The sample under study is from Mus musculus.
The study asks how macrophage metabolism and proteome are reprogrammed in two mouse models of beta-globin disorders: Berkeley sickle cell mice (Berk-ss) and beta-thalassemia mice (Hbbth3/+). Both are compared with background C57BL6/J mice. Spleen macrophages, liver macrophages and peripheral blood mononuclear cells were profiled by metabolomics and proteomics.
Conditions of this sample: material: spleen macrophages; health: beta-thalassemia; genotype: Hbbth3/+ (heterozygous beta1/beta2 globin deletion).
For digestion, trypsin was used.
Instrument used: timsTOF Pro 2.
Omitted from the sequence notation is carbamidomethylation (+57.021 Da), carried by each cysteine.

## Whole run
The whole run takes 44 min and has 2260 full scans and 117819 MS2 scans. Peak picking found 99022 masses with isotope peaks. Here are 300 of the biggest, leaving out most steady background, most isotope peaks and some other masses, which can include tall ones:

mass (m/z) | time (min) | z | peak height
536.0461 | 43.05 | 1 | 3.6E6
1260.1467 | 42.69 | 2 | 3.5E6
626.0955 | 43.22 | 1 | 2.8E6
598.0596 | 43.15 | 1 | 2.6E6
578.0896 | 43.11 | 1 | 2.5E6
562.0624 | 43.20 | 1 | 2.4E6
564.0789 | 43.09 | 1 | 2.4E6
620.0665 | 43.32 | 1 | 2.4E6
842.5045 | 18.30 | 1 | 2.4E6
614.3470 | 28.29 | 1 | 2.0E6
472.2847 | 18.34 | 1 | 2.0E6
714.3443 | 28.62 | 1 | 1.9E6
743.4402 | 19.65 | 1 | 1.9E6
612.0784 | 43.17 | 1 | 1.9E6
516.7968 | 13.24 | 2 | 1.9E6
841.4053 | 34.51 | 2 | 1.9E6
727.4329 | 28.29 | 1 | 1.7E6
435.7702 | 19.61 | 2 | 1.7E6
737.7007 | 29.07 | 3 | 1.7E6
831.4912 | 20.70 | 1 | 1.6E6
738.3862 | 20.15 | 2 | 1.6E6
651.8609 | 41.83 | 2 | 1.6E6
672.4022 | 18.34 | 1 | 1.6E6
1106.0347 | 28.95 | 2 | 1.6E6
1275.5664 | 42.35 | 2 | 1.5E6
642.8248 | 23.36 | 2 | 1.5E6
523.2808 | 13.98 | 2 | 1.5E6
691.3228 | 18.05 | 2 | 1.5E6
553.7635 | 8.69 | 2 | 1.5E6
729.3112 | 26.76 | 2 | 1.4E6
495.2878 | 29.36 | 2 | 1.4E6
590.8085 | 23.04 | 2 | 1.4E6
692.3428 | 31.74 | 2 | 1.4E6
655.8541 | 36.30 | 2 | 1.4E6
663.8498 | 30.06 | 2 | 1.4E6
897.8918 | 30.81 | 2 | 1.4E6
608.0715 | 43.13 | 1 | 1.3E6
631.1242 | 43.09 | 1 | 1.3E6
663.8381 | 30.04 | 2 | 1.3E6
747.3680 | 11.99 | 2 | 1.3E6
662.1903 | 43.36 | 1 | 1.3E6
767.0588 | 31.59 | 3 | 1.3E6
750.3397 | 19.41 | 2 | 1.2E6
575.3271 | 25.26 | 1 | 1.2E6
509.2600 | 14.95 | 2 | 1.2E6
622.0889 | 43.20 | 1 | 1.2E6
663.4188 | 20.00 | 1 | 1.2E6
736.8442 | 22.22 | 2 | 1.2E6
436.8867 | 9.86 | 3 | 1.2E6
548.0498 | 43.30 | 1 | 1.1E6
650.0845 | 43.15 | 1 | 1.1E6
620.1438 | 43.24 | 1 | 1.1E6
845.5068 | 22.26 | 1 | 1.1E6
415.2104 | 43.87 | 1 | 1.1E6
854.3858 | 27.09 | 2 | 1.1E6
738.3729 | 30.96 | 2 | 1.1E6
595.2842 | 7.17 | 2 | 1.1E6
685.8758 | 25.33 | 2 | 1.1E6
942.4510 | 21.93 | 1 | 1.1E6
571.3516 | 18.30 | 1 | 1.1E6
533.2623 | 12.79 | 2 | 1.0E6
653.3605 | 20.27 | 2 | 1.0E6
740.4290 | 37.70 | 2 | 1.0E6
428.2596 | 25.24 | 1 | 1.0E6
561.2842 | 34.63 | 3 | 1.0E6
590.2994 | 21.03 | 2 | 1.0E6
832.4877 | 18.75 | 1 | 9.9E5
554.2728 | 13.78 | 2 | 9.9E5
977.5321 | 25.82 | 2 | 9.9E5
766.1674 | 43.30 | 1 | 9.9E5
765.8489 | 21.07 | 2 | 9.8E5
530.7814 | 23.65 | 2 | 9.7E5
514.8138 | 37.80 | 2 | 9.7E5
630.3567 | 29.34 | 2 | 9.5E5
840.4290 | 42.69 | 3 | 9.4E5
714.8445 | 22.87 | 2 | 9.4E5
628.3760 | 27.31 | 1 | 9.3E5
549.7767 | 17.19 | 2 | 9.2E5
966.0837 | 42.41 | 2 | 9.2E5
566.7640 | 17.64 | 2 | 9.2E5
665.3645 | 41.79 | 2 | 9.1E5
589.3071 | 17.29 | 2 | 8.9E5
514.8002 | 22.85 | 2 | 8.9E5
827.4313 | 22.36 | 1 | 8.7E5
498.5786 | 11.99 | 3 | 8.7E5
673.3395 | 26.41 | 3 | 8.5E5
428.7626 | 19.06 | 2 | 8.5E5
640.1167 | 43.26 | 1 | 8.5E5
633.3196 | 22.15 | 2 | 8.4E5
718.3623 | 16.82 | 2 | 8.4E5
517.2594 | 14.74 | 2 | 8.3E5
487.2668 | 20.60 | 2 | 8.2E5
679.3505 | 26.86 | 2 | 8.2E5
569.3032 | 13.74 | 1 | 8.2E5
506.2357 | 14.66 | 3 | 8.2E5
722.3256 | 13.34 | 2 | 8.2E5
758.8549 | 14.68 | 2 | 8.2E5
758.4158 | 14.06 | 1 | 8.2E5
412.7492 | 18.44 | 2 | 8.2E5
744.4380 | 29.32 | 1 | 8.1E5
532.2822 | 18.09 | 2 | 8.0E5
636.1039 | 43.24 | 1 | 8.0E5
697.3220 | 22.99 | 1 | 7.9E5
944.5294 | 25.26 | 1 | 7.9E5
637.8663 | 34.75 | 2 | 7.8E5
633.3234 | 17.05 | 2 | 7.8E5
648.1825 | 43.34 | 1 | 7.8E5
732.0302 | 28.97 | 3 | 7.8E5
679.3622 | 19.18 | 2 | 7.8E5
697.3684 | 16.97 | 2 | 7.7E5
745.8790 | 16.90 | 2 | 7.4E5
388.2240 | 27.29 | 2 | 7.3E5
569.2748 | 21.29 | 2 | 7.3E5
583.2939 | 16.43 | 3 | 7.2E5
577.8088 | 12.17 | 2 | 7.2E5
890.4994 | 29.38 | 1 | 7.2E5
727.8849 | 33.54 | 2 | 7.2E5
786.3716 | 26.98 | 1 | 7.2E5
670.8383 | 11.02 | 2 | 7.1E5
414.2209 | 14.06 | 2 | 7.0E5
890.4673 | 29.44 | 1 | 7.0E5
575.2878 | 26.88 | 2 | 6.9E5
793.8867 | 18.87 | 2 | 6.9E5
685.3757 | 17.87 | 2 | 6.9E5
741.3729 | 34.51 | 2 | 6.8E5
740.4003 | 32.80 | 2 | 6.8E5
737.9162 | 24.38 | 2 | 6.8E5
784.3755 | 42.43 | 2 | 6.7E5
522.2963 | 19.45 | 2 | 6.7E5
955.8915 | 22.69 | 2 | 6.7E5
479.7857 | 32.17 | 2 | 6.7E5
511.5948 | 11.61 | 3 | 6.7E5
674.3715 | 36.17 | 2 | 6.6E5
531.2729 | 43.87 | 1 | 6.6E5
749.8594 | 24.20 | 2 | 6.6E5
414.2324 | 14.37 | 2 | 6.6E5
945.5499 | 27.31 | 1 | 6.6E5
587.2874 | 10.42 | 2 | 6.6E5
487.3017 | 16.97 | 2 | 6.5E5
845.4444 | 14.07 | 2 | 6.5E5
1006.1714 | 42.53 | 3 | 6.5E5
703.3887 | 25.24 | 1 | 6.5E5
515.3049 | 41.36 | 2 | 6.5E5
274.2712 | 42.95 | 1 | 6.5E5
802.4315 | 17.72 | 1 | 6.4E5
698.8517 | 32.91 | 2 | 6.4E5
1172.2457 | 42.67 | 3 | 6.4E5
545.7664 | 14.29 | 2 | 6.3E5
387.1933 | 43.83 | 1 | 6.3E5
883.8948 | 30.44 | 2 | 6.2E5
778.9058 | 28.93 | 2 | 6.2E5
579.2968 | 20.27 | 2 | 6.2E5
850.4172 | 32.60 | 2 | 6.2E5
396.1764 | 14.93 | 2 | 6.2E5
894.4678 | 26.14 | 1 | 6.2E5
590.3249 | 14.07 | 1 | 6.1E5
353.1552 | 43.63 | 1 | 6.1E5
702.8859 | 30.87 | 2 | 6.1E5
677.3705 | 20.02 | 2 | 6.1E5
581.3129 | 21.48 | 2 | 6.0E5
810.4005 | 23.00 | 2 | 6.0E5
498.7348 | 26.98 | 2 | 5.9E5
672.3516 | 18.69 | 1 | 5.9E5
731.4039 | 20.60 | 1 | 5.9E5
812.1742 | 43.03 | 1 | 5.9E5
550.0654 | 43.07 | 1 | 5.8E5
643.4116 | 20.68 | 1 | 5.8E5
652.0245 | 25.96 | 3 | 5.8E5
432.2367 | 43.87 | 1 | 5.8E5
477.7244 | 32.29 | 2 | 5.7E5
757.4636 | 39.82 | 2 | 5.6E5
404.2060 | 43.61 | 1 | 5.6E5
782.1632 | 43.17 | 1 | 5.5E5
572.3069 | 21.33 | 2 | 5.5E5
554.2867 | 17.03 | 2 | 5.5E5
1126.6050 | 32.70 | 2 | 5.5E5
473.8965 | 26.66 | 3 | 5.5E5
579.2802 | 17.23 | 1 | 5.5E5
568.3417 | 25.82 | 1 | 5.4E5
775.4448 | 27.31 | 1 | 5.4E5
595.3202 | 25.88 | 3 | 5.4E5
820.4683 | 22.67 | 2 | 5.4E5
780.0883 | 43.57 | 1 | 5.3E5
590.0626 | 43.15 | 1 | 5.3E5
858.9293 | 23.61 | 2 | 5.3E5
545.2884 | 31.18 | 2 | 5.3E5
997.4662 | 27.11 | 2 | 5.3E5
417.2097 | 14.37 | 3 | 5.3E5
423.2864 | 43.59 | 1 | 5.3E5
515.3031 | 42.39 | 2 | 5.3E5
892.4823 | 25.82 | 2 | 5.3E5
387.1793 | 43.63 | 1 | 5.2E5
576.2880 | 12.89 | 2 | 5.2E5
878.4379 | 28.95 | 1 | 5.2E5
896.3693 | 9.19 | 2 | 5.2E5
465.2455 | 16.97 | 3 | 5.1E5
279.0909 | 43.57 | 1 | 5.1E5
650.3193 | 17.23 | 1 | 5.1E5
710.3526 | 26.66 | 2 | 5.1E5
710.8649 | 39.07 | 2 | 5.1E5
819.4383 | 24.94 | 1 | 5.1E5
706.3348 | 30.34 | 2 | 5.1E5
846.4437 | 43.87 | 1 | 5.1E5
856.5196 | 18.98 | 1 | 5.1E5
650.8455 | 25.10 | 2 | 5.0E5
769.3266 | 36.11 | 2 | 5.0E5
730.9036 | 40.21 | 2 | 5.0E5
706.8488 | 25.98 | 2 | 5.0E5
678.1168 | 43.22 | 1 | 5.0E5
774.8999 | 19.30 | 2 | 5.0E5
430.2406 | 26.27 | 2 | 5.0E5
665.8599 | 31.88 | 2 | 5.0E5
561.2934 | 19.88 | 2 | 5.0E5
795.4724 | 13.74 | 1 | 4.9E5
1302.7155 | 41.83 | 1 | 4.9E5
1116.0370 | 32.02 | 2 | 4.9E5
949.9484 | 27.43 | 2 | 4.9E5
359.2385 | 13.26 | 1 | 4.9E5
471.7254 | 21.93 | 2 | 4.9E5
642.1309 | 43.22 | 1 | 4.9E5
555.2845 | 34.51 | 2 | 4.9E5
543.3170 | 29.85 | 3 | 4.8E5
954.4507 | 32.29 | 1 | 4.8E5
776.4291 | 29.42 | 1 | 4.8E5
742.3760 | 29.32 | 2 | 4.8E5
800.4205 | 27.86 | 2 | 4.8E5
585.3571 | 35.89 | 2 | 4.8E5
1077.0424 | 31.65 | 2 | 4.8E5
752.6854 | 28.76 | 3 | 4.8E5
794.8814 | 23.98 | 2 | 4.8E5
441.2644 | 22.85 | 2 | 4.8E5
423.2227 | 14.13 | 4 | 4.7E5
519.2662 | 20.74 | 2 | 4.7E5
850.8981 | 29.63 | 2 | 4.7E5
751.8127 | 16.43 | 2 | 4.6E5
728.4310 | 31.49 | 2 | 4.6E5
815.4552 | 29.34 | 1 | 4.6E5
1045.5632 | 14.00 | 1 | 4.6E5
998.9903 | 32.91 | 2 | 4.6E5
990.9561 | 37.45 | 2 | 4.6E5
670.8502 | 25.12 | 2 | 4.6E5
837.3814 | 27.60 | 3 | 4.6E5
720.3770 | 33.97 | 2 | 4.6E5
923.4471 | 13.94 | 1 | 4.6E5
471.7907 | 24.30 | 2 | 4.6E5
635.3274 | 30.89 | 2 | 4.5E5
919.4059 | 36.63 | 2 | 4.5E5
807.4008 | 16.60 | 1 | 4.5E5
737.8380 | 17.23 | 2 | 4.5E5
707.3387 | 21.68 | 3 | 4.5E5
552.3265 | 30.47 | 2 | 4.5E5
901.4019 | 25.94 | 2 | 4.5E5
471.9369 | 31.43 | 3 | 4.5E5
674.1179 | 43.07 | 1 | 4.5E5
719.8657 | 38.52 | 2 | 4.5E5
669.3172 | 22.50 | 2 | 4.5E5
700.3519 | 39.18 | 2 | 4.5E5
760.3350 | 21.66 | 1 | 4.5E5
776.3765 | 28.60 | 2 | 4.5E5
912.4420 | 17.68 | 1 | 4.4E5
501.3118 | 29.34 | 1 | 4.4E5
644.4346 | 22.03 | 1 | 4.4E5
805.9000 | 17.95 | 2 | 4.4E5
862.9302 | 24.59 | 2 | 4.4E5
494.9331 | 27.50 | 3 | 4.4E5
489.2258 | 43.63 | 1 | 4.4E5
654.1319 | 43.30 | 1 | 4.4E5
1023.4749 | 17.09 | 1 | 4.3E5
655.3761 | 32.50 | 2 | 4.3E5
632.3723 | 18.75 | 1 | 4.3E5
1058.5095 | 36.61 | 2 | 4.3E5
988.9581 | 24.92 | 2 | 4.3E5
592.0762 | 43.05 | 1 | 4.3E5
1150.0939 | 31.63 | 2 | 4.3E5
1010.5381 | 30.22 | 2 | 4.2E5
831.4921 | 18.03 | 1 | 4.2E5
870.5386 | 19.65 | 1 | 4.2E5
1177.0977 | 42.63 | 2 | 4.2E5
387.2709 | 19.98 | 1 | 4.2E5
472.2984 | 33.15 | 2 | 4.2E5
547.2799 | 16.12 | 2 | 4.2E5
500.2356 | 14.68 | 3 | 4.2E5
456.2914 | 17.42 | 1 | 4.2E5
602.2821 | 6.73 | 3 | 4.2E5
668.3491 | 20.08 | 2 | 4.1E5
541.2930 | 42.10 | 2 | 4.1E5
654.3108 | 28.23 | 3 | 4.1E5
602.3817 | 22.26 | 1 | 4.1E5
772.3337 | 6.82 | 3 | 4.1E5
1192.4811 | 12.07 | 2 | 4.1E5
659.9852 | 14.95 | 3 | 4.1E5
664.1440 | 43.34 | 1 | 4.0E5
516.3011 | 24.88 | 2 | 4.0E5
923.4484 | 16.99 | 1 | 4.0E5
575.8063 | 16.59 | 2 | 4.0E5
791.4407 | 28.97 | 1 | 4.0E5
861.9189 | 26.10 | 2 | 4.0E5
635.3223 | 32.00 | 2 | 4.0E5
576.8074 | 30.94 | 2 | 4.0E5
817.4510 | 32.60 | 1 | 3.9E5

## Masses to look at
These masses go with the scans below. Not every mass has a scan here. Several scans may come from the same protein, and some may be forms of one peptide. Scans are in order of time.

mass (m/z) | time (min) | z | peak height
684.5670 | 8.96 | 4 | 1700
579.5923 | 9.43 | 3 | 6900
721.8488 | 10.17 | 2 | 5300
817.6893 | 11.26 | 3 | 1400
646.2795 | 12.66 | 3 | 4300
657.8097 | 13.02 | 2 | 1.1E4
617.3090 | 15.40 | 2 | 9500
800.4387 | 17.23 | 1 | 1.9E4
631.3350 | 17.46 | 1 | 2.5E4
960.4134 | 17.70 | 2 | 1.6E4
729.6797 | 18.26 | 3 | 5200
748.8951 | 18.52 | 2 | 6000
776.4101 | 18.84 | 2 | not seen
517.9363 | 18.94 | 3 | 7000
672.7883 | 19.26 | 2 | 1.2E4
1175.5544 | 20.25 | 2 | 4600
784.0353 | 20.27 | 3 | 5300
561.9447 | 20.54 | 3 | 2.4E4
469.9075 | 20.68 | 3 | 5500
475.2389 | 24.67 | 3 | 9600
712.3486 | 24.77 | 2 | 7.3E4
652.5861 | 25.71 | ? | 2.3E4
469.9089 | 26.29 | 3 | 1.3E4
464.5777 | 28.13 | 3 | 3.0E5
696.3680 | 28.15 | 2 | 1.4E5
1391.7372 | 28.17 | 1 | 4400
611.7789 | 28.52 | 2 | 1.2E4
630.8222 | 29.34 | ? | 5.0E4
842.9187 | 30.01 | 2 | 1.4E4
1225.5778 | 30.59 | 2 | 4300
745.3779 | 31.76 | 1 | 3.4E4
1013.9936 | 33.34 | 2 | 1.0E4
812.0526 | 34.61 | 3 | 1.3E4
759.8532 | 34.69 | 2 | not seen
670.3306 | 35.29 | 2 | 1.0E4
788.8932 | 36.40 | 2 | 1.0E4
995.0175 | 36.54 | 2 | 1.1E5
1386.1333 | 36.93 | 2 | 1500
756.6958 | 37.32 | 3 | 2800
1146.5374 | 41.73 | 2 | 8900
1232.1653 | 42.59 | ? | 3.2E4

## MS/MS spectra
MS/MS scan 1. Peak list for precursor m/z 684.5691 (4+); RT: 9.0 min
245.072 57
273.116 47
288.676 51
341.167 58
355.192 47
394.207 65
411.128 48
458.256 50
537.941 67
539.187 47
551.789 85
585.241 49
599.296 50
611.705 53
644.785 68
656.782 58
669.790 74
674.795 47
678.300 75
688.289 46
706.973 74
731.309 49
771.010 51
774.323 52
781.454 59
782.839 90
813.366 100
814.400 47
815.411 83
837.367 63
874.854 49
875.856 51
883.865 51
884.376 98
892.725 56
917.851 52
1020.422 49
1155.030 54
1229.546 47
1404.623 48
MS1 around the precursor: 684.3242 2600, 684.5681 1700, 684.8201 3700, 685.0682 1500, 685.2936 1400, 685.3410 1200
Fragment assignments: y13 2+ = 782.84 | b8 = 781.45 | y13-NH3 2+ = 774.32 | y15 2+ = 883.87 | y15-H2O 2+ = 874.85 | y11 2+ = 674.80
Plausible peptides:
1. NLAKPGVTSTSDSEDEDDQEGEKKR, 60%
From: PC4 and SFRS1-interacting protein (Psip1, Q99JF8), if the peptide is right

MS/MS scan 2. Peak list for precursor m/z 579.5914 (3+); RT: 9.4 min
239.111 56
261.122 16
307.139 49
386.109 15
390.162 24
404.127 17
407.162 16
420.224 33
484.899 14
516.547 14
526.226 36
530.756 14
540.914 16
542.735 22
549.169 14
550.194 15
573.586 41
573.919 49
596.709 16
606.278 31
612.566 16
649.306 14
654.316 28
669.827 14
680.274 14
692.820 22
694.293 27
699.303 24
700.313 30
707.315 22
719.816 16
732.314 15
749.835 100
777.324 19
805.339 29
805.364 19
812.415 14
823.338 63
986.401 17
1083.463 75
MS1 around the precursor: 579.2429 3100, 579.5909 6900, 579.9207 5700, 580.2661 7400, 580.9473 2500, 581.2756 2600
Fragment assignments: y12 2+ = 749.84 | y8 = 1083.46 | y6 = 823.34 | b2 = 239.11 | y2 = 307.14 | precursor-NH3 3+ = 573.92 | precursor-H2O 3+ = 573.59 | b5 = 526.23 | y3 = 420.22 | y9 2+ = 606.28 | y6-H2O = 805.34 | b6 = 654.32 | y5 = 694.29 | int(PYE) = 390.16 | y11 2+ = 699.30 | b12-NH3 2+ = 707.32 | y7 = 986.40 | int(PY) = 261.12 | int(PYEC) = 550.19
Plausible peptides:
1. THTGEKPYECNICK, 99%
From: Zinc finger and BTB domain-containing protein 7A (Zbtb7a, O88939)

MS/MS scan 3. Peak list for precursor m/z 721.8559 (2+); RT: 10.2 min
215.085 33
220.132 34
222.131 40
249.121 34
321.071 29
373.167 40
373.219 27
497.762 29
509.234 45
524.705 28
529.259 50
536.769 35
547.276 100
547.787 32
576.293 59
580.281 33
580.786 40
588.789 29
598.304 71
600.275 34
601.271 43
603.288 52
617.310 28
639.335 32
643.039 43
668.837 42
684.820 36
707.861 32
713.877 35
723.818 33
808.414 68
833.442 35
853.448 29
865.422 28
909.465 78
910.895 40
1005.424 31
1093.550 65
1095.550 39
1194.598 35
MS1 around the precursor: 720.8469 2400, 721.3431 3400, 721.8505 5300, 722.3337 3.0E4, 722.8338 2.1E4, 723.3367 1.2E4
Fragment assignments: y10 2+ = 547.28 | y8 = 909.47 | y7 = 808.41 | y10 = 1093.55 | y11 = 1194.60 | b2 = 249.12 | y11-H2O 2+ = 588.79
Plausible peptides:
1. TFTPSTTDTSTRK, 90%
From: C5a anaphylatoxin chemotactic receptor 1 (C5ar1, P30993)

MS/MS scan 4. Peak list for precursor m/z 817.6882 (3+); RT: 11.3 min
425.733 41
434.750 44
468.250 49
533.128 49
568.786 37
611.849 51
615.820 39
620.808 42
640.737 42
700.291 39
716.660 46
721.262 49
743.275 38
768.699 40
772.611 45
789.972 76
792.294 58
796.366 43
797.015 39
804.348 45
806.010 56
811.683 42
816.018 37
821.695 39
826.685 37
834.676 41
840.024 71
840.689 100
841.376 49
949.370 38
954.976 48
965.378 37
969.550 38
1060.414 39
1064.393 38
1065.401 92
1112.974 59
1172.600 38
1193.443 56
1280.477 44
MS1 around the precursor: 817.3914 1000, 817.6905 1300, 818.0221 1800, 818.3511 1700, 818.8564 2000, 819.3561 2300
Fragment assignments: y14 2+ = 792.29 | y10 = 1193.44 | b9 2+ = 434.75 | y11 = 1280.48 | b13-H2O 2+ = 620.81 | precursor-H2O 3+ = 811.68 | y11 2+ = 640.74 | y9 = 1064.39 | y8 = 949.37 | b10 = 969.55
Plausible peptides:
1. NLAKPGVTSTSDSEDEDDQEGEK, 90%
From: PC4 and SFRS1-interacting protein (Psip1, Q99JF8)

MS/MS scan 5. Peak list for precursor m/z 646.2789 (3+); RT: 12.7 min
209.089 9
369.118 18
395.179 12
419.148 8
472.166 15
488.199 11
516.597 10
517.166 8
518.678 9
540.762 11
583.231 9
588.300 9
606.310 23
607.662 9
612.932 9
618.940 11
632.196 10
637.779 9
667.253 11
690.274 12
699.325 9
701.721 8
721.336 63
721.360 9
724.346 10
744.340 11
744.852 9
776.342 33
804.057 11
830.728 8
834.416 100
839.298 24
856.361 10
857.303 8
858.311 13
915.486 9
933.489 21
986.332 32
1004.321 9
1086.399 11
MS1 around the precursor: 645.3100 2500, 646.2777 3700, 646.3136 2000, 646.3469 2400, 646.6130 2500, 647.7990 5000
Fragment assignments: y7 = 834.42 | y6 = 721.34 | y14 2+ = 776.34 | b9-H2O = 986.33 | b8-H2O = 839.30 | y5 = 606.31 | y8 = 933.49 | b3-NH3 = 369.12 | int(PSDGD) = 472.17 | y14-CH4SO 2+ = 744.34 | y9 2+ = 540.76 | int(DEDK) = 488.20 | b10-NH3 = 1086.40 | b6-H2O = 667.25 | y15 2+ = 856.36 | y8-H2O = 915.49 | y5-H2O = 588.30 | b2-NH3 = 209.09 | b8 = 857.30
Plausible peptides:
1. QPCPSDGDM(ox)VIDEDKSK, 90%
From: PC4 and SFRS1-interacting protein (Psip1, Q99JF8)

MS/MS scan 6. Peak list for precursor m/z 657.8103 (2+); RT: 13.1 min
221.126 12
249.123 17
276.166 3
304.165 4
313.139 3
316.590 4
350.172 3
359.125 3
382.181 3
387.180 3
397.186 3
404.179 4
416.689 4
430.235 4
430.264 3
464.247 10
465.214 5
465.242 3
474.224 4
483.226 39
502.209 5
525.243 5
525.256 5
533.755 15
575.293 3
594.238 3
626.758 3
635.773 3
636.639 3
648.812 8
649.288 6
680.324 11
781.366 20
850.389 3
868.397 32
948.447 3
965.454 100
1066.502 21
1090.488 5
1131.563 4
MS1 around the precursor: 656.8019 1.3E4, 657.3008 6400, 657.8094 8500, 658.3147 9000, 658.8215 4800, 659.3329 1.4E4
Against scan 3, the neutral mass is about 128.09 Da lighter. Recurring here: scan 3's b2. Shifted by that mass, divided by the ion's charge: scan 3's y7 to 680.32 (y6 here), y8 to 781.37 (y7 here), y10 to 965.45 (y9 here), y10 2+ to 483.23 (y9 2+ here), y11 to 1066.50 (y10 here).
Fragment assignments: y9 = 965.45 | y9 2+ = 483.23 | y8 = 868.40 | y10 = 1066.50 | y7 = 781.37 | b2 = 249.12 | y10 2+ = 533.76 | a2 = 221.13 | y6 = 680.32 | y4 = 464.25 | precursor-H2O 2+ = 648.81 | y10-NH3 2+ = 525.24 | y9-H2O 2+ = 474.22 | y8-H2O = 850.39 | b3 = 350.17 | y2 = 276.17 | y7-H2O 2+ = 382.18
Plausible peptides:
1. TFTPSTTDTSTR, 99%
From: C5a anaphylatoxin chemotactic receptor 1 (C5ar1, P30993)

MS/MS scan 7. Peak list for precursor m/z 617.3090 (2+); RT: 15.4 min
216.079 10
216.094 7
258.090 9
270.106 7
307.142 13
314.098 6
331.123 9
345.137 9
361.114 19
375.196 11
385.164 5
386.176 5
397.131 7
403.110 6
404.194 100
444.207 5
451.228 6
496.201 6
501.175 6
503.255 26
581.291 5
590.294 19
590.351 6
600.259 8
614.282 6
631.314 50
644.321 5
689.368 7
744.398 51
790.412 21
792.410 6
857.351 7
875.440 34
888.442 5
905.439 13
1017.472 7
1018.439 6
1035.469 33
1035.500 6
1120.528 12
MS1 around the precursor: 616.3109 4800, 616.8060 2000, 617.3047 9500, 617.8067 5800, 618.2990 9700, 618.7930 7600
Fragment assignments: y3 = 404.19 | y4 = 503.26 | y7 = 790.41 | y5 = 590.29 | y2 = 307.14 | y8 = 905.44 | y10 = 1120.53 | int(SQD) = 331.12 | int(QDT) = 345.14 | y6 = 689.37 | b6 = 644.32 | b4 = 444.21
Plausible peptides:
1. LSQDTVSVPCK, 99%
From: Cathepsin D (Ctsd, P18242)

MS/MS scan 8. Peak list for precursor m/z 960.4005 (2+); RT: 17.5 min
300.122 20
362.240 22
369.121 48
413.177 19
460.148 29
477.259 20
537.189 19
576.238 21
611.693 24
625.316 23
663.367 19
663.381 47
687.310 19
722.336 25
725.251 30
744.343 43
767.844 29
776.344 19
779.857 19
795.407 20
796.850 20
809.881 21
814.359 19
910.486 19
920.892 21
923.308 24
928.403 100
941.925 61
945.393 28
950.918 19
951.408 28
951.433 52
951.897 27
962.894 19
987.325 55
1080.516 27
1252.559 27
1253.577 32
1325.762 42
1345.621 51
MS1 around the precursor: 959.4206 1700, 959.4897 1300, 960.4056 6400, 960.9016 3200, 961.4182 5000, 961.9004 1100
Fragment assignments: precursor-CH4SO 2+ = 928.40 | b9 = 987.33 | b3 = 369.12 | y14-CH4SO 2+ = 744.34 | b7 = 725.25 | int(CPSD) = 460.15 | y14-NH3 2+ = 767.84 | precursor-H2O 2+ = 951.41 | precursor-NH3 2+ = 951.90 | y9 = 1080.52 | y11 = 1252.56 | b9-CH4SO = 923.31 | y3 = 362.24 | y4 = 477.26 | y14 2+ = 776.34
Plausible peptides:
1. (pyro)-QPCPSDGDM(ox)VIDEDKSK, 90%
From: PC4 and SFRS1-interacting protein (Psip1, Q99JF8)

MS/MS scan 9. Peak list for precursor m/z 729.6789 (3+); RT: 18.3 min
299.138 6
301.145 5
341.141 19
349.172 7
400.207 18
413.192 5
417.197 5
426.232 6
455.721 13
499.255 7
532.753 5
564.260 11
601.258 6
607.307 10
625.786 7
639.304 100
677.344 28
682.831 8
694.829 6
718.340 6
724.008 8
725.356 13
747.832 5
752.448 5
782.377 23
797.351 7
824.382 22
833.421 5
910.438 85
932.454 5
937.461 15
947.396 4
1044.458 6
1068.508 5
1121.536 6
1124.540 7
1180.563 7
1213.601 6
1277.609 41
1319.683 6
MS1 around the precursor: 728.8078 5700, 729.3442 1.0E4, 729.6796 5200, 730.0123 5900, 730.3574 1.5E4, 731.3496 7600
Fragment assignments: y13 2+ = 639.30 | b8 = 910.44 | y13 = 1277.61 | y7 = 677.34 | b7 = 782.38 | y8 = 824.38 | y9 = 937.46 | b6 = 725.36 | b8 2+ = 455.72 | y6 = 564.26 | y13-CH4SO 2+ = 607.31 | precursor-NH3 3+ = 724.01 | b12 2+ = 625.79 | y3 = 349.17 | y12 = 1180.56 | b4 = 499.26 | b11 = 1121.54 | y13-CH4SO = 1213.60 | y14-NH3 2+ = 694.83 | b10 2+ = 532.75
Plausible peptides:
1. LNRDPEGQPGGELM(ox)LGGTDSK, 99%
From: Cathepsin D (Ctsd, P18242)

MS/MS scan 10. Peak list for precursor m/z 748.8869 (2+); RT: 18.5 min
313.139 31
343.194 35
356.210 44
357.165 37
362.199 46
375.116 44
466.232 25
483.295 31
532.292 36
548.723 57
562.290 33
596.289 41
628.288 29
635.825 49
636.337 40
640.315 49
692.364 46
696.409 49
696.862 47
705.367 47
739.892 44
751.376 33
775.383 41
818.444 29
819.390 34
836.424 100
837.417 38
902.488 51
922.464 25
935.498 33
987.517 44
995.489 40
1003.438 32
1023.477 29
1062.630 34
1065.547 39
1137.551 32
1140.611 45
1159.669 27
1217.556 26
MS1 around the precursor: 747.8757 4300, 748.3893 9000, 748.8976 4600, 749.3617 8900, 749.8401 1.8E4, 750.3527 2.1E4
Fragment assignments: b7 = 836.42 | y8 = 902.49 | y3 = 362.20 | y10 = 1140.61 | precursor-H2O 2+ = 739.89 | b7-NH3 = 819.39 | y5 = 562.29 | b8 = 935.50
Plausible peptides:
1. NIEHTLQVEASQK, 90%
From: Serine hydrolase-like protein (Serhl, Q9EPB5)

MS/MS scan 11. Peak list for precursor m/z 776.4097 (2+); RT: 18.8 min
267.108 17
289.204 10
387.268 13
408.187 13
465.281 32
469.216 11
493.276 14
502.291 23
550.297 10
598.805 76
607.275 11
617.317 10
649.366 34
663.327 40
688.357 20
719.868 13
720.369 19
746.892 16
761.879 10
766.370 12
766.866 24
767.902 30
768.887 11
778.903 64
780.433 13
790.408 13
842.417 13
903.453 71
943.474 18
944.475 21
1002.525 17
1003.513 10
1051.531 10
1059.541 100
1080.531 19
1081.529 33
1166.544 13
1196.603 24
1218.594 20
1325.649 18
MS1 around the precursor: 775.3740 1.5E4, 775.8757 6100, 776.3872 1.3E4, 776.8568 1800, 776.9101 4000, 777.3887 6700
Fragment assignments: y10 = 1059.54 | y11 2+ = 598.81 | y8 = 903.45 | y12 2+ = 663.33 | b6 = 649.37 | a4 = 465.28 | precursor-NH3 2+ = 767.90 | y11 = 1196.60 | y4 = 502.29 | y6 = 688.36 | y13 2+ isotope = 720.37 | y12 = 1325.65 | int(EH) = 267.11 | y9 = 1002.53 | b4 = 493.28 | y13 2+ = 719.87 | y3 = 387.27 | b5 = 550.30 | y5 = 617.32
Plausible peptides:
1. LIEHGVNTADDLVR, 99%
From: Cytokine receptor-like factor 3 (Crlf3, Q9Z2L7)

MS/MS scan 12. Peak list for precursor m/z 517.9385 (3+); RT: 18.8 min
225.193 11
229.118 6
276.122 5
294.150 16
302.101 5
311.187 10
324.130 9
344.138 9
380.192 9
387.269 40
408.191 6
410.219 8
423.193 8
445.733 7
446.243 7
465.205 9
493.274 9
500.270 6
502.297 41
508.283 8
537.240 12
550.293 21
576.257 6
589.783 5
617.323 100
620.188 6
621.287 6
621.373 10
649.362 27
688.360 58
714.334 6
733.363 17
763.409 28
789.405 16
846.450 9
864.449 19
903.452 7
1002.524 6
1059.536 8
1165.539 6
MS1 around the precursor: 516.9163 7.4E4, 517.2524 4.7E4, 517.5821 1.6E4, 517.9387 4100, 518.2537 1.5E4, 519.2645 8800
Same neutral mass as scan 11, at another charge and at about the same time. Shared peaks include that scan's b6, y3, y4, y5, y6, y8, y9 and y10.
Fragment assignments: y5 = 617.32 | y6 = 688.36 | y4 = 502.30 | y3 = 387.27 | b7 = 763.41 | b6 = 649.36 | b5 = 550.29 | b8 = 864.45 | y7 = 789.41 | int(IEH) = 380.19 | int(EHG) = 324.13 | b8-H2O = 846.45 | b4 = 493.27 | y10 = 1059.54 | int(EHGV) = 423.19 | y8 = 903.45 | y9 = 1002.52 | b11 = 1165.54 | int(DL) = 229.12
Plausible peptides:
1. LIEHGVNTADDLVR, 99%
From: Cytokine receptor-like factor 3 (Crlf3, Q9Z2L7)

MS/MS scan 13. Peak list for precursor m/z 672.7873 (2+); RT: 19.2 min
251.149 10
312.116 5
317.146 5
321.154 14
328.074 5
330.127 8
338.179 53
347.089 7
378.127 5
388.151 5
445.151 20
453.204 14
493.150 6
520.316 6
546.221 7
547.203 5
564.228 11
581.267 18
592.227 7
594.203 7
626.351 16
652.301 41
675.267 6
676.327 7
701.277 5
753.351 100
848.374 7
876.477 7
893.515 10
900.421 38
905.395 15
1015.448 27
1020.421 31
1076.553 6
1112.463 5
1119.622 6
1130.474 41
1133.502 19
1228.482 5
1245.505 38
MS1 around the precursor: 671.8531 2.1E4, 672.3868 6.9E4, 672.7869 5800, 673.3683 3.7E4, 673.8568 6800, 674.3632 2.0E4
Fragment assignments: y6 = 753.35 | y2 = 338.18 | y9 = 1130.47 | y5 = 652.30 | y7 = 900.42 | y10 = 1245.51 | y8 = 1015.45 | b4 = 445.15 | y4 = 581.27 | y2-NH3 = 321.15 | y3 = 453.20 | a5 = 564.23 | b3 = 330.13 | b5 = 592.23 | b6-H2O = 675.27 | y9-H2O = 1112.46 | b3-H2O = 312.12 | int(DDF) = 378.13 | y10-NH3 = 1228.48
Plausible peptides:
1. VDDDFTAQDYR, 99%
From: Cytokine receptor-like factor 3 (Crlf3, Q9Z2L7)

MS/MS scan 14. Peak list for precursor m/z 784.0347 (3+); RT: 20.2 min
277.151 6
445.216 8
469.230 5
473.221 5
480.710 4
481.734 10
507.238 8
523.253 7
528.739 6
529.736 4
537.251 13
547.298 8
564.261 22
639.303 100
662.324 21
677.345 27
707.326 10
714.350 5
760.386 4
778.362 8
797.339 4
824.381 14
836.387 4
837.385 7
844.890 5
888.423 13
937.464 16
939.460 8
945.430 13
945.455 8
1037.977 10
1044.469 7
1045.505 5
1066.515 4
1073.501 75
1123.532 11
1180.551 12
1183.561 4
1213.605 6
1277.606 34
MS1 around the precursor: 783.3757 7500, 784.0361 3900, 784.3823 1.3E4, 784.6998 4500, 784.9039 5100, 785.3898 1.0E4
Against scan 9, this peptide measures about 163.07 Da heavier. Recurring here: scan 9's y6, y7, y8, y9, y12, y13 and y13 2+. Moved by the same mass, divided by the ion's charge: that scan's b4 to 662.32 (b5 here), b6 to 888.42 (b7 here), b7 to 945.46 (b8 here), b8 to 1073.50 (b9 here), b8 2+ to 537.25 (b9 2+ here).
Fragment assignments: y13 2+ = 639.30 | b9 = 1073.50 | y13 = 1277.61 | y7 = 677.35 | y6 = 564.26 | b5 = 662.32 | y9 = 937.46 | y8 = 824.38 | b7 = 888.42 | b9 2+ = 537.25 | y12 = 1180.55 | y11 = 1123.53 | b13 2+ = 707.33 | y5 = 507.24 | b8 = 945.46 | precursor-NH3 3+ = 778.36 | b4 = 547.30 | b15 2+ = 837.39 | y13-CH4SO = 1213.61 | b2 = 277.15 | b9-NH3 2+ = 528.74 | y17 2+ = 844.89 | b8 2+ = 473.22 | y9 2+ = 469.23 | a9 = 1045.51 | y10 = 1066.52 | y8-CH4SO = 760.39 | y17-NH3 2+ = 836.39
Plausible peptides:
1. YLNRDPEGQPGGELM(ox)LGGTDSK, 99%
From: Cathepsin D (Ctsd, P18242)

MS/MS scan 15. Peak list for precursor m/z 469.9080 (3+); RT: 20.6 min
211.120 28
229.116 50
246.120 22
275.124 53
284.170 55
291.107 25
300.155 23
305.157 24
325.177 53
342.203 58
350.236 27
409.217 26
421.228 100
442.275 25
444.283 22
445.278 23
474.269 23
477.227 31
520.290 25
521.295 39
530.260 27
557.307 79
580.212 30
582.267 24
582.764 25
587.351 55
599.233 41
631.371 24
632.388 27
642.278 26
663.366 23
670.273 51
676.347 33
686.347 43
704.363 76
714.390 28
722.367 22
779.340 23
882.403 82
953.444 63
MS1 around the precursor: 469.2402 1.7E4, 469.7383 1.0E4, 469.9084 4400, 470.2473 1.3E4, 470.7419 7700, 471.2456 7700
Fragment assignments: y3 = 421.23 | y6 = 882.40 | precursor 2+ = 704.36 | y7 = 953.44 | b3 = 342.20 | y2 = 284.17 | b6 = 686.35 | y7 2+ = 477.23 | y3 2+ = 211.12 | y4 = 520.29 | y9-NH3 2+ = 582.76 | y9-H2O 2+ = 582.27 | int(DIA) = 300.16 | y5 = 722.37
Plausible peptides:
1. ILDIACW(ox)VHHK, 90%
From: Cathepsin D (Ctsd, P18242)

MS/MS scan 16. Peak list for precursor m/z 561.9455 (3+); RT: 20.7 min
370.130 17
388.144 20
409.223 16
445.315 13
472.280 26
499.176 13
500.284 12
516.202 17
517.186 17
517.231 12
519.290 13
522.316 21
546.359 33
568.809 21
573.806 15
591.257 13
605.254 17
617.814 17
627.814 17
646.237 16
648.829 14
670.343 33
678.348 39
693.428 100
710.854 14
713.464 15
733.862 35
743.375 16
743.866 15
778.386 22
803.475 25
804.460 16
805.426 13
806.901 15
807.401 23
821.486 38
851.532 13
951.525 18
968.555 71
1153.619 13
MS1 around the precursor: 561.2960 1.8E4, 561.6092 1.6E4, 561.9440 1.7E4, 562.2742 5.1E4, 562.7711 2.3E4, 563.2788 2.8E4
Fragment assignments: y6 = 693.43 | y8 = 968.56 | y12 2+ = 678.35 | y7 = 821.49 | y13-H2O 2+ = 733.86 | y5 = 546.36 | y7-H2O = 803.48 | y15 2+ isotope = 807.40 | y14 2+ = 778.39 | y10-NH3 2+ = 568.81 | int(SDGQ) = 388.14 | y8-NH3 = 951.53 | y7-NH3 = 804.46 | y15 2+ = 806.90 | y4 = 445.32
Plausible peptides:
1. AGAESDGQFQFTGIKK, 99%
From: ATP synthase F(0) complex subunit k, mitochondrial (Atp5mk, Q78IK2)

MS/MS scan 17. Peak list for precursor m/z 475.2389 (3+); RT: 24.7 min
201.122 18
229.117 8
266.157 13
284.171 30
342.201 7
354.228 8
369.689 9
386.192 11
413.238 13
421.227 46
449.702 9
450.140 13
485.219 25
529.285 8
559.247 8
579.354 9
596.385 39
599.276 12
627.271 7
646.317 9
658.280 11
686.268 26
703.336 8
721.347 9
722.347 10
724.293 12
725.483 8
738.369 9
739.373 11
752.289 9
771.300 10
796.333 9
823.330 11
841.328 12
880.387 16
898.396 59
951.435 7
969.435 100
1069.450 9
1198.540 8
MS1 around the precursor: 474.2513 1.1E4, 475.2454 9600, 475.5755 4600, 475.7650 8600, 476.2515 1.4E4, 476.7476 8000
Compared with scan 15, the neutral mass is about 15.99 Da heavier. Shared peaks include that scan's b3, y2 and y3. Shifted by that mass, divided by the ion's charge: scan 15's y5 to 738.37, y6 to 898.40, y7 to 969.44, y7 2+ to 485.22.
Fragment assignments: y7 = 969.44 | y6 = 898.40 | y3 = 421.23 | y2 = 284.17 | y7 2+ = 485.22 | int(LD-CO) = 201.12 | int(ACW(diox)) = 450.14 | int(LDIA) = 413.24 | y9 2+ = 599.28 | y5 = 738.37 | y6 2+ = 449.70 | y5 2+ = 369.69 | y5-NH3 = 721.35 | int(LD) = 229.12 | b3 = 342.20
Plausible peptides:
1. ILDIACW(diox)VHHK, 90%
From: Cathepsin D (Ctsd, P18242)

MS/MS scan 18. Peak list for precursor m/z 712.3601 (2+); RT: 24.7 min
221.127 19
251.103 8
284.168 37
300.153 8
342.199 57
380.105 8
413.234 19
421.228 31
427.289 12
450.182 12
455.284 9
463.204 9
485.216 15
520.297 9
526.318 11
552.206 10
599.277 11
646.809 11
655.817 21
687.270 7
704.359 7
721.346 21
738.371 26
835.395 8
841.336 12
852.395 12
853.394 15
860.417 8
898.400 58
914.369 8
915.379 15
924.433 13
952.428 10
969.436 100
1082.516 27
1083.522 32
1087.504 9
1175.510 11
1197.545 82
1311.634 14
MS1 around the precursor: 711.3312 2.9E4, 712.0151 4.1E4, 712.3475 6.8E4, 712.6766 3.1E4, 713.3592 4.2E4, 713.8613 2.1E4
Same neutral mass as scan 17, in a different charge state and at about the same time. Recurring here: scan 17's b3, y2, y3, y5, y6, y7, y7 2+ and y9 2+.
Fragment assignments: y7 = 969.44 | y9 = 1197.55 | y6 = 898.40 | b3 = 342.20 | y2 = 284.17 | y8 isotope = 1083.52 | y3 = 421.23 | y8 = 1082.52 | y5 = 738.37 | y10 2+ = 655.82 | y5-NH3 = 721.35 | y7 2+ = 485.22 | a4 = 427.29 | y10-H2O 2+ = 646.81 | y9 2+ = 599.28 | b5 = 526.32 | b4 = 455.28 | y4 = 520.30 | int(DIA) = 300.15
Plausible peptides:
1. ILDIACW(diox)VHHK, 90%
From: Cathepsin D (Ctsd, P18242)

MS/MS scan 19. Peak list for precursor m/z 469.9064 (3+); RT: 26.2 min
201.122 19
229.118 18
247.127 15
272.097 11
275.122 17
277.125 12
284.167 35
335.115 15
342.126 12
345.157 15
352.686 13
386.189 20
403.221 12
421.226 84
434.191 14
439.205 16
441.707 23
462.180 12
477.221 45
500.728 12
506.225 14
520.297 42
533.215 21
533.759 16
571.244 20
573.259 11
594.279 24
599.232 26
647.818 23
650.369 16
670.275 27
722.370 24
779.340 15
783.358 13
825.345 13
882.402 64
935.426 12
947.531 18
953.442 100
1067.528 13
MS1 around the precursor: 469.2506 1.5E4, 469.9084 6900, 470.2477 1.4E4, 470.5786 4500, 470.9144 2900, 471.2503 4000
The same precursor as scan 15, but 6 min later. Shared peaks include scan 15's y2, y3, y4, y5, y6, y7 and y7 2+.
Fragment assignments: y7 = 953.44 | y3 = 421.23 | y6 = 882.40 | y7 2+ = 477.22 | y4 = 520.30 | y2 = 284.17 | int(CW(ox)VH) = 599.23 | y5 = 722.37 | y10 2+ = 647.82 | y6 2+ = 441.71 | int(ACW(ox)V) = 533.22 | int(LD-CO) = 201.12 | int(LD) = 229.12 | int(HH) = 275.12 | int(W(ox)VH) = 439.21 | y8 2+ = 533.76 | int(IAC) = 345.16 | int(HH-CO) = 247.13 | int(CW(ox)V) = 462.18 | y3-H2O = 403.22
Plausible peptides:
1. ILDIACW(ox)VHHK, 90%
From: Cathepsin D (Ctsd, P18242)

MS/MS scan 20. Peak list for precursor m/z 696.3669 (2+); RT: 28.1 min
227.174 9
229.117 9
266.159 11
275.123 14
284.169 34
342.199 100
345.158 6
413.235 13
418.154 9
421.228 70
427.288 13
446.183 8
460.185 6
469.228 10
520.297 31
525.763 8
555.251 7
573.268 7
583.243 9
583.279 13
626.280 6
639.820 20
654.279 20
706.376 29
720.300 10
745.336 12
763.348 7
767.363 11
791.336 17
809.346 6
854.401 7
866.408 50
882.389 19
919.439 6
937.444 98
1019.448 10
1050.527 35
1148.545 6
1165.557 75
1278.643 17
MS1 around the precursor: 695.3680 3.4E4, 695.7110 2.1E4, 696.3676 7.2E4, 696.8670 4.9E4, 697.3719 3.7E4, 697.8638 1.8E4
Relative to scan 19, the neutral mass is about 15.98 Da lighter. Shared peaks include that scan's y2, y3 and y4. Shifted by that mass, divided by the ion's charge: scan 19's y5 to 706.38, y6 to 866.41, y7 to 937.44, y7 2+ to 469.23, y8 2+ to 525.76.
Fragment assignments: b3 = 342.20 | y7 = 937.44 | y9 = 1165.56 | y3 = 421.23 | y6 = 866.41 | y8 = 1050.53 | y2 = 284.17 | y4 = 520.30 | y5 = 706.38 | y10 2+ = 639.82 | y10 = 1278.64 | int(HH) = 275.12 | y9 2+ = 583.28 | int(LDIA) = 413.24 | y2-H2O = 266.16 | y7 2+ = 469.23 | int(CWVH) = 583.24 | int(LD) = 229.12 | b2 = 227.17 | int(ACW) = 418.15 | y8 2+ = 525.76 | int(CWV) = 446.18 | int(DIAC) = 460.19 | int(IAC) = 345.16 | y9-NH3 = 1148.55
Plausible peptides:
1. ILDIACWVHHK, 99%
From: Cathepsin D (Ctsd, P18242)

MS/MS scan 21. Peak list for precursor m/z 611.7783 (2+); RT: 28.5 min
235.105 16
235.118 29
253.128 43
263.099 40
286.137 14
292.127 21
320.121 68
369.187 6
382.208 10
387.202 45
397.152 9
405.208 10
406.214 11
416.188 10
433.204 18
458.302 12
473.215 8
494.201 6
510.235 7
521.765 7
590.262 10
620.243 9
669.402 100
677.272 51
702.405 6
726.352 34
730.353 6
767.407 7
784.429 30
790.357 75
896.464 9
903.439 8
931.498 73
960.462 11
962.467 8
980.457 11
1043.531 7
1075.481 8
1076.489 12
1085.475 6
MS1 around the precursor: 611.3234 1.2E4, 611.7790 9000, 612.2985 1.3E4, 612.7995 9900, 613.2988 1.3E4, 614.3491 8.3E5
Fragment assignments: y7 = 790.36 | b3 = 320.12 | y6 = 677.27 | y2 = 253.13 | b2 = 263.10 | y7-CH4SO = 726.35 | y2-H2O = 235.12 | a3 = 292.13 | b4 = 433.20 | a2 = 235.11 | int(DGI) = 286.14 | y9 = 960.46 | y3 = 416.19 | a4 = 405.21 | y5 = 620.24 | y8 = 903.44 | y4 = 473.22 | y10 = 1075.48
Plausible peptides:
1. FDGILGM(ox)GYPH, 99%
From: Cathepsin D (Ctsd, P18242)

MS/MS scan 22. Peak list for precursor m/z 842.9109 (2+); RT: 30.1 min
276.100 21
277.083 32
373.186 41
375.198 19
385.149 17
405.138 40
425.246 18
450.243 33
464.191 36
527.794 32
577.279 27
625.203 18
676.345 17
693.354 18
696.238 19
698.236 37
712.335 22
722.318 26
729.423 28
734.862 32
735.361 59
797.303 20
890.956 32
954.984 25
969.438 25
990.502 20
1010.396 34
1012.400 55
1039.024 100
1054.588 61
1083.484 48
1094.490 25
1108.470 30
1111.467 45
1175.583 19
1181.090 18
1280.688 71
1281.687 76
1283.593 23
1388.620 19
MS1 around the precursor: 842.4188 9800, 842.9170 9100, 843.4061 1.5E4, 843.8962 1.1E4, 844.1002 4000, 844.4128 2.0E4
Fragment assignments: y11 isotope = 1281.69 | y11 = 1280.69 | y9 = 1054.59 | b4 = 405.14 | y9 2+ = 527.79 | y6 = 729.42 | b3 = 276.10 | y3 = 375.20
Plausible peptides:
1. GAM(ox)EPEPEVLLQEAR, 90%
From: Cytokine receptor-like factor 3 (Crlf3, Q9Z2L7)
Further peaks fit a co-eluting peptide: ELCSLNQEDFFQR, charge 2, m/z 843.39; its peaks: y3 = 450.24 | y5 = 712.34 | y7 = 969.44 | y8 = 1083.48 | y10 = 1283.59

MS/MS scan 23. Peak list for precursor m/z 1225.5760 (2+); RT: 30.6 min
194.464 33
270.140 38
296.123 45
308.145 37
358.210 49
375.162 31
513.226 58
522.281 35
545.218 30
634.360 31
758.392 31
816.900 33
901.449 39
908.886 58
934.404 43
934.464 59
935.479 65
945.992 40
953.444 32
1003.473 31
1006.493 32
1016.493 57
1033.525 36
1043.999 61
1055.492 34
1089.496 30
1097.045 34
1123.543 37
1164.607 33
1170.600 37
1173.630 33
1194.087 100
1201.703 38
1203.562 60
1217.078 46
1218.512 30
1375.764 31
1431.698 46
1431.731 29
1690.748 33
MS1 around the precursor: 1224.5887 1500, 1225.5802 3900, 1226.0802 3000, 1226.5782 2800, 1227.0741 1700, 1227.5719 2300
Fragment assignments: y8 = 934.46 | b15 2+ = 908.89 | y9-NH3 = 1016.49 | precursor-NH3 2+ = 1217.08 | y9 = 1033.53 | y17-H2O 2+ = 1006.49 | y5 = 634.36
Plausible peptides:
1. AYWQVHM(ox)DQLEVGNELTLCK, 60%
From: Cathepsin D (Ctsd, P18242), if the peptide is right

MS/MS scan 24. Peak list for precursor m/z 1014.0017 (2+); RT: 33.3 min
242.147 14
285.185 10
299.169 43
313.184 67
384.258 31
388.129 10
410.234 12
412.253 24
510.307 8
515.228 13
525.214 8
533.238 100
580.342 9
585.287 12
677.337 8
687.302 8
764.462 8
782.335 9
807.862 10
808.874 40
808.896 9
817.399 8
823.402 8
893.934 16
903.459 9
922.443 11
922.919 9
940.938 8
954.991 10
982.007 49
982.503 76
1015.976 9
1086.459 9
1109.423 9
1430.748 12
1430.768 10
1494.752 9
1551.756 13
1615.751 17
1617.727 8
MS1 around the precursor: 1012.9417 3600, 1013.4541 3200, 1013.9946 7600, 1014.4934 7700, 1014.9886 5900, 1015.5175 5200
Fragment assignments: y4 = 533.24 | b4 = 313.18 | int(IQG) = 299.17 | a5 = 384.26 | b5 = 412.25 | y13 = 1615.75 | b3 = 242.15 | y4-H2O = 515.23 | b14-CH4SO = 1430.75 | b14 = 1494.75
Plausible peptides:
1. AIGAVPLIQGEYM(ox)IPCEK + a sodium ion in place of a proton (+21.982 Da) (site open), 35%
From: Cathepsin D (Ctsd, P18242), if the peptide is right

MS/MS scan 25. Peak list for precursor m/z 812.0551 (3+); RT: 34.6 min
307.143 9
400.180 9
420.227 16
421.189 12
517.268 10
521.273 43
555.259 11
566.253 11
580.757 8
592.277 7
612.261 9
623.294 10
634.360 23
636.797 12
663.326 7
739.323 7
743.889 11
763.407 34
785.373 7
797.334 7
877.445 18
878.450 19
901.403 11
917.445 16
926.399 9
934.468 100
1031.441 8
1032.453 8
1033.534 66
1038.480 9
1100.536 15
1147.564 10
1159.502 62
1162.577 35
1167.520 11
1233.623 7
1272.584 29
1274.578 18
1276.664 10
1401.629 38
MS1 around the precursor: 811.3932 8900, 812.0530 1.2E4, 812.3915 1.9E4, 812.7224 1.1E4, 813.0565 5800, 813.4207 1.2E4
Fragment assignments: y8 = 934.47 | y9 = 1033.53 | b9 = 1159.50 | y4 = 521.27 | b11 = 1401.63 | y10 = 1162.58 | y6 = 763.41 | b10 = 1272.58 | y5 = 634.36 | y7 isotope = 878.45 | y7 = 877.45 | y3 = 420.23 | y8-NH3 = 917.45 | y18 2+ = 1100.54 | b10 2+ = 636.80 | b3 = 421.19 | y9 2+ = 517.27 | y2 = 307.14 | int(EVGN) = 400.18 | b8 isotope = 1032.45 | b8 = 1031.44 | b6 = 785.37
Plausible peptides:
1. AYWQVHMDQLEVGNELTLCK, 99%
From: Cathepsin D (Ctsd, P18242)

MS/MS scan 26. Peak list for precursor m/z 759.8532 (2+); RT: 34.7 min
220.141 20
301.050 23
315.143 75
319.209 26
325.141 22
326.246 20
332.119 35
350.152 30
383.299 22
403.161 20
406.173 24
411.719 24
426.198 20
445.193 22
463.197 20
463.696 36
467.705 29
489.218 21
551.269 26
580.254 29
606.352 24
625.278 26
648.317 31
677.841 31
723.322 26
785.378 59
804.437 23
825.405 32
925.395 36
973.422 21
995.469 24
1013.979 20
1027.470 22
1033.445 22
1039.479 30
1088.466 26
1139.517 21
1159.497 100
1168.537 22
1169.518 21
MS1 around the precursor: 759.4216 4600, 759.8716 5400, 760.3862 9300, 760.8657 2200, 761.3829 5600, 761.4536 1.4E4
Fragment assignments: none made
Plausible peptides: none found

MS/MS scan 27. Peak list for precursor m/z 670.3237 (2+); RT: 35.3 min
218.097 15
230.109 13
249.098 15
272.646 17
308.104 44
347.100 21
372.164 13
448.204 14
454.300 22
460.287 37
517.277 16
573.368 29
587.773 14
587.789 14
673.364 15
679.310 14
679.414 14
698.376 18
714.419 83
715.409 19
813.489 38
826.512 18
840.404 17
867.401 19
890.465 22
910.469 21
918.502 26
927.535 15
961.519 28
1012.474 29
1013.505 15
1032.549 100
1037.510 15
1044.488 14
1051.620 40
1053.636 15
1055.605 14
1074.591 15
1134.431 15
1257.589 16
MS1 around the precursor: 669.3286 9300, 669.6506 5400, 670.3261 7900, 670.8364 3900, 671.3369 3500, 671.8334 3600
Fragment assignments: y9 = 1032.55 | b2 = 308.10 | y4 = 460.29 | y5 = 573.37 | y8 = 961.52 | int(CAD) = 347.10 | y10-H2O 2+ = 587.79
Plausible peptides:
1. FCADCIITALR, 90%
From: E3 ubiquitin-protein ligase RING2 (Rnf2, Q9CQJ4)

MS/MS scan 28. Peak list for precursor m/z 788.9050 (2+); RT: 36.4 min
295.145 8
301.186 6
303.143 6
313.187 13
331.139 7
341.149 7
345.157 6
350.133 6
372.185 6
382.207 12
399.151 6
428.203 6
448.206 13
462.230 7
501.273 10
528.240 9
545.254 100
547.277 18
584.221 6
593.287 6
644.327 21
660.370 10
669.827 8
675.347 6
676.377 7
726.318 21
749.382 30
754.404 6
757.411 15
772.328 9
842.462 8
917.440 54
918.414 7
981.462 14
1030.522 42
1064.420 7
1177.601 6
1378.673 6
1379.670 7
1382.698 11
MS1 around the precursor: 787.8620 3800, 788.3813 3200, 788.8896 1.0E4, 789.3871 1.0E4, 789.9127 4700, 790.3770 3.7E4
Fragment assignments: y5 = 545.25 | y8 = 917.44 | y9 = 1030.52 | y6 = 644.33 | y7 = 757.41 | y4 = 448.21 | b3 = 313.19 | b4-H2O = 382.21 | b6 = 660.37 | y5-NH3 = 528.24 | y12 isotope = 1379.67 | int(PDDA) = 399.15 | y12 = 1378.67 | y10 = 1177.60
Plausible peptides:
1. VVNSFLCLVPDDAK, 99%
From: FHF complex subunit HOOK interacting protein 2A (Fhip2a, Q8CDM8)

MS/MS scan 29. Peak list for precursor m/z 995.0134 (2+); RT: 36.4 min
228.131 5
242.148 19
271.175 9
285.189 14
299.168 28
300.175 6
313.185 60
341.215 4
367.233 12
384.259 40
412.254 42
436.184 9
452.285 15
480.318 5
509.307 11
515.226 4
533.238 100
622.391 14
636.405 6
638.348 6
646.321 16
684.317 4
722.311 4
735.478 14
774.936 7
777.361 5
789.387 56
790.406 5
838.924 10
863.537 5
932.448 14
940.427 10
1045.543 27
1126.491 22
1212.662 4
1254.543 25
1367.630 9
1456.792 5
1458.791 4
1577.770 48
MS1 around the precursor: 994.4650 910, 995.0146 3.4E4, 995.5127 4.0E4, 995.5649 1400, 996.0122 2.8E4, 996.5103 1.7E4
Fragment assignments: y4 = 533.24 | b4 = 313.19 | y13 2+ = 789.39 | y13 = 1577.77 | b5 = 412.25 | a5 = 384.26 | int(IQG) = 299.17 | y10 = 1254.54 | y9 = 1126.49 | b3 = 242.15 | y5 = 646.32 | int(PLIQ) = 452.29 | b8 = 735.48 | a4 = 285.19 | b7 = 622.39 | b6 = 509.31 | y14 2+ = 838.92 | y7 = 940.43 | y3 = 436.18 | y11 = 1367.63 | int(PLIQGE) = 638.35 | y6 = 777.36 | b9 = 863.54 | b14 = 1456.79 | y11 2+ = 684.32 | y4-H2O = 515.23 | int(IGAV) = 341.22 | b12 = 1212.66
Plausible peptides:
1. AIGAVPLIQGEYMIPCEK, 99%
From: Cathepsin D (Ctsd, P18242)

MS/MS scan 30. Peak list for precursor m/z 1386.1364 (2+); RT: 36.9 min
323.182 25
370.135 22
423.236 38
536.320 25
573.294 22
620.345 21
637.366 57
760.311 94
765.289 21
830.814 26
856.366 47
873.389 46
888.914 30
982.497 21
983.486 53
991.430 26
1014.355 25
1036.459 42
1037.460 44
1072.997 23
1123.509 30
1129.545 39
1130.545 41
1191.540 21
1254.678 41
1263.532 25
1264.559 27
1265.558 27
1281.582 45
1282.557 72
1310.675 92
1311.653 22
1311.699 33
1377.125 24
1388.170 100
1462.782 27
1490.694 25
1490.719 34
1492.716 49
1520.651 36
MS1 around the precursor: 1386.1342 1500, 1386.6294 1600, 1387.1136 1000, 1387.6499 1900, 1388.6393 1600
Fragment assignments: b8 = 760.31 | y5 = 637.37 | b9-NH3 = 856.37 | b9 = 873.39 | b13 = 1281.58 | b10 isotope = 1037.46 | b10 = 1036.46 | y9 isotope = 1130.55 | y9 = 1129.55 | y3 = 423.24 | y12 = 1490.72 | b11 = 1123.51 | b13-H2O = 1263.53 | y4 = 536.32 | precursor-H2O 2+ = 1377.13 | y5-NH3 = 620.35 | y8 = 982.50
Plausible peptides:
1. NDAESSGVLYSSAPTYFCGQTLTFR, 90%
From: Cytokine receptor-like factor 3 (Crlf3, Q9Z2L7)

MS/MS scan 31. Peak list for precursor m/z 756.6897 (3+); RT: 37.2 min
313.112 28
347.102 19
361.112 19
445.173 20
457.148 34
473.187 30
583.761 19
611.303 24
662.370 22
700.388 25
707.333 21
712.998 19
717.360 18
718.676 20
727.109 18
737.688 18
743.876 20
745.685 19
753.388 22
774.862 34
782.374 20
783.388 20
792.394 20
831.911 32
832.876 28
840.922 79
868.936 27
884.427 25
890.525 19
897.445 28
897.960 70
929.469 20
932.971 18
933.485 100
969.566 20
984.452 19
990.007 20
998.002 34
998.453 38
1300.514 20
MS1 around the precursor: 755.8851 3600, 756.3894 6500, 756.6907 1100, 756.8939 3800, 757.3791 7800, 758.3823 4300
Fragment assignments: y16 2+ = 840.92 | b5-H2O = 457.15 | y16-H2O 2+ = 831.91 | y6 = 700.39 | y15-H2O 2+ = 782.37 | y9 = 969.57 | int(GCE) = 347.10 | y21 3+ = 737.69 | y18 2+ = 932.97
Plausible peptides:
1. GGCEAIVDTGTSLLVGPVEEVK with a calcium ion in place of two protons (+37.947 Da); the site is not settled, 35%
From: Cathepsin D (Ctsd, P18242), if the peptide is right

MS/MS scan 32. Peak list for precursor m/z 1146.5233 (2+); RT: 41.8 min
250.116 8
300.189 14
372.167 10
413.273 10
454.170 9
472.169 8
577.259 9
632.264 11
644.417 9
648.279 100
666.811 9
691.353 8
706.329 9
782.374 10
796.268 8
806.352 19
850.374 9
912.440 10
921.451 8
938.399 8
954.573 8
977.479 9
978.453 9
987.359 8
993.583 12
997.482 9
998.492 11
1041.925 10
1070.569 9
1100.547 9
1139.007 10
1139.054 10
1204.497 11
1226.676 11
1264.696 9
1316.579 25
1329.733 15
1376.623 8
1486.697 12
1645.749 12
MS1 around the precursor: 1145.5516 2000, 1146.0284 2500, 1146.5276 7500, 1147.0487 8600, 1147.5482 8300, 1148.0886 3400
Fragment assignments: y5 = 648.28 | b11 = 1316.58 | y7 = 806.35 | b13 = 1486.70 | y3 = 454.17 | b5 = 577.26 | b7-H2O = 850.37 | a2 = 250.12
Plausible peptides:
1. NYLDAQYYGDIGIGTPPQCF, 75%
From: Cathepsin D (Ctsd, P18242), if the peptide is right

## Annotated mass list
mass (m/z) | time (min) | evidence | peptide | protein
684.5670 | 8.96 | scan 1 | NLAKPGVTSTSDSEDEDDQEGEKKR (uncertain) | Psip1, if the peptide is right
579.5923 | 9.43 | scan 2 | THTGEKPYECNICK | Zbtb7a
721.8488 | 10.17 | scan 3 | TFTPSTTDTSTRK | C5ar1
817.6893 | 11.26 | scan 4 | NLAKPGVTSTSDSEDEDDQEGEK | Psip1
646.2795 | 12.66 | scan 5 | QPCPSDGDM(ox)VIDEDKSK | Psip1
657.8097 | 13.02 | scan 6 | TFTPSTTDTSTR | C5ar1
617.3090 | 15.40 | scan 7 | LSQDTVSVPCK | Ctsd
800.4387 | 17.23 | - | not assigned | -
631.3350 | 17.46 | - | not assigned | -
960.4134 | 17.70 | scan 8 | (pyro)-QPCPSDGDM(ox)VIDEDKSK | Psip1
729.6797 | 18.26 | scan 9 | LNRDPEGQPGGELM(ox)LGGTDSK | Ctsd
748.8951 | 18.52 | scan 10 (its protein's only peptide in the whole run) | NIEHTLQVEASQK | Serhl (rests on one peptide)
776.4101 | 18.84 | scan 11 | LIEHGVNTADDLVR | Crlf3
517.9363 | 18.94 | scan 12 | LIEHGVNTADDLVR | Crlf3
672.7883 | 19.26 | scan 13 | VDDDFTAQDYR | Crlf3
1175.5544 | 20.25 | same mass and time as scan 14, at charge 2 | YLNRDPEGQPGGELM(ox)LGGTDSK | Ctsd
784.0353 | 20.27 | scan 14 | YLNRDPEGQPGGELM(ox)LGGTDSK | Ctsd
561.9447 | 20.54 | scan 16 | AGAESDGQFQFTGIKK | Atp5mk
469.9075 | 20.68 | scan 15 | ILDIACW(ox)VHHK | Ctsd
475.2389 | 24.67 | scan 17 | ILDIACW(diox)VHHK | Ctsd
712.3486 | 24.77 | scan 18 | ILDIACW(diox)VHHK | Ctsd
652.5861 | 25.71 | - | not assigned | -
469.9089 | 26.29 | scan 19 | ILDIACW(ox)VHHK | Ctsd
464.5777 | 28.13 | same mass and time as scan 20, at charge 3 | ILDIACWVHHK | Ctsd
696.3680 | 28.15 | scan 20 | ILDIACWVHHK | Ctsd
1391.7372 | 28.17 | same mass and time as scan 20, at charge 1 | ILDIACWVHHK | Ctsd
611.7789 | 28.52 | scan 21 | FDGILGM(ox)GYPH | Ctsd
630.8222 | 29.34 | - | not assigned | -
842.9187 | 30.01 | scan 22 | GAM(ox)EPEPEVLLQEAR | Crlf3
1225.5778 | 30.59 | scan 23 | AYWQVHM(ox)DQLEVGNELTLCK (uncertain) | Ctsd, if the peptide is right
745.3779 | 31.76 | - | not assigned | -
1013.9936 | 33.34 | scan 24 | AIGAVPLIQGEYM(ox)IPCEK with a sodium ion in place of a proton (+21.982 Da) (unlocalised) (only a guess) | Ctsd, if the peptide is right
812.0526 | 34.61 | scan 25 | AYWQVHMDQLEVGNELTLCK | Ctsd
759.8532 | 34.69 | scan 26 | not assigned | -
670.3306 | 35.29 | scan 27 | FCADCIITALR | Rnf2
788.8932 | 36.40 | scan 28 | VVNSFLCLVPDDAK | Fhip2a
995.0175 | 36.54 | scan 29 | AIGAVPLIQGEYMIPCEK | Ctsd
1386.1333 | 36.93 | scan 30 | NDAESSGVLYSSAPTYFCGQTLTFR | Crlf3
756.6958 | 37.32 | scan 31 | GGCEAIVDTGTSLLVGPVEEVK with a calcium ion in place of two protons (+37.947 Da); the site is not settled (only a guess) | Ctsd, if the peptide is right
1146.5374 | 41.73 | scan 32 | NYLDAQYYGDIGIGTPPQCF (uncertain) | Ctsd, if the peptide is right
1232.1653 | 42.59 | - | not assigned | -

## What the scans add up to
- Scans 3 and 6: 2 peptides of C5a anaphylatoxin chemotactic receptor 1 (C5ar1, P30993). These scans cover residues 335-347 of its 351 residues.
- Scans 4, 5 and 8: 2 peptides of PC4 and SFRS1-interacting protein (Psip1, Q99JF8). These scans cover residues 201-217 and 262-284 of its 528 residues. Scan 1 may belong here too.
- Scans 7, 9, 14, 15, 17, 18, 19, 20, 21, 25 and 29: 7 peptides of Cathepsin D (Ctsd, P18242). These scans cover residues 112-122, 151-161, 193-203, 230-251, 266-285 and 312-329 of its 410 residues. Scans 23, 24, 31 and 32 may belong here too.
- Scans 11, 12, 13, 22 and 30: 4 peptides of Cytokine receptor-like factor 3 (Crlf3, Q9Z2L7). These scans cover residues 3-17, 98-111, 202-212 and 296-320 of its 442 residues.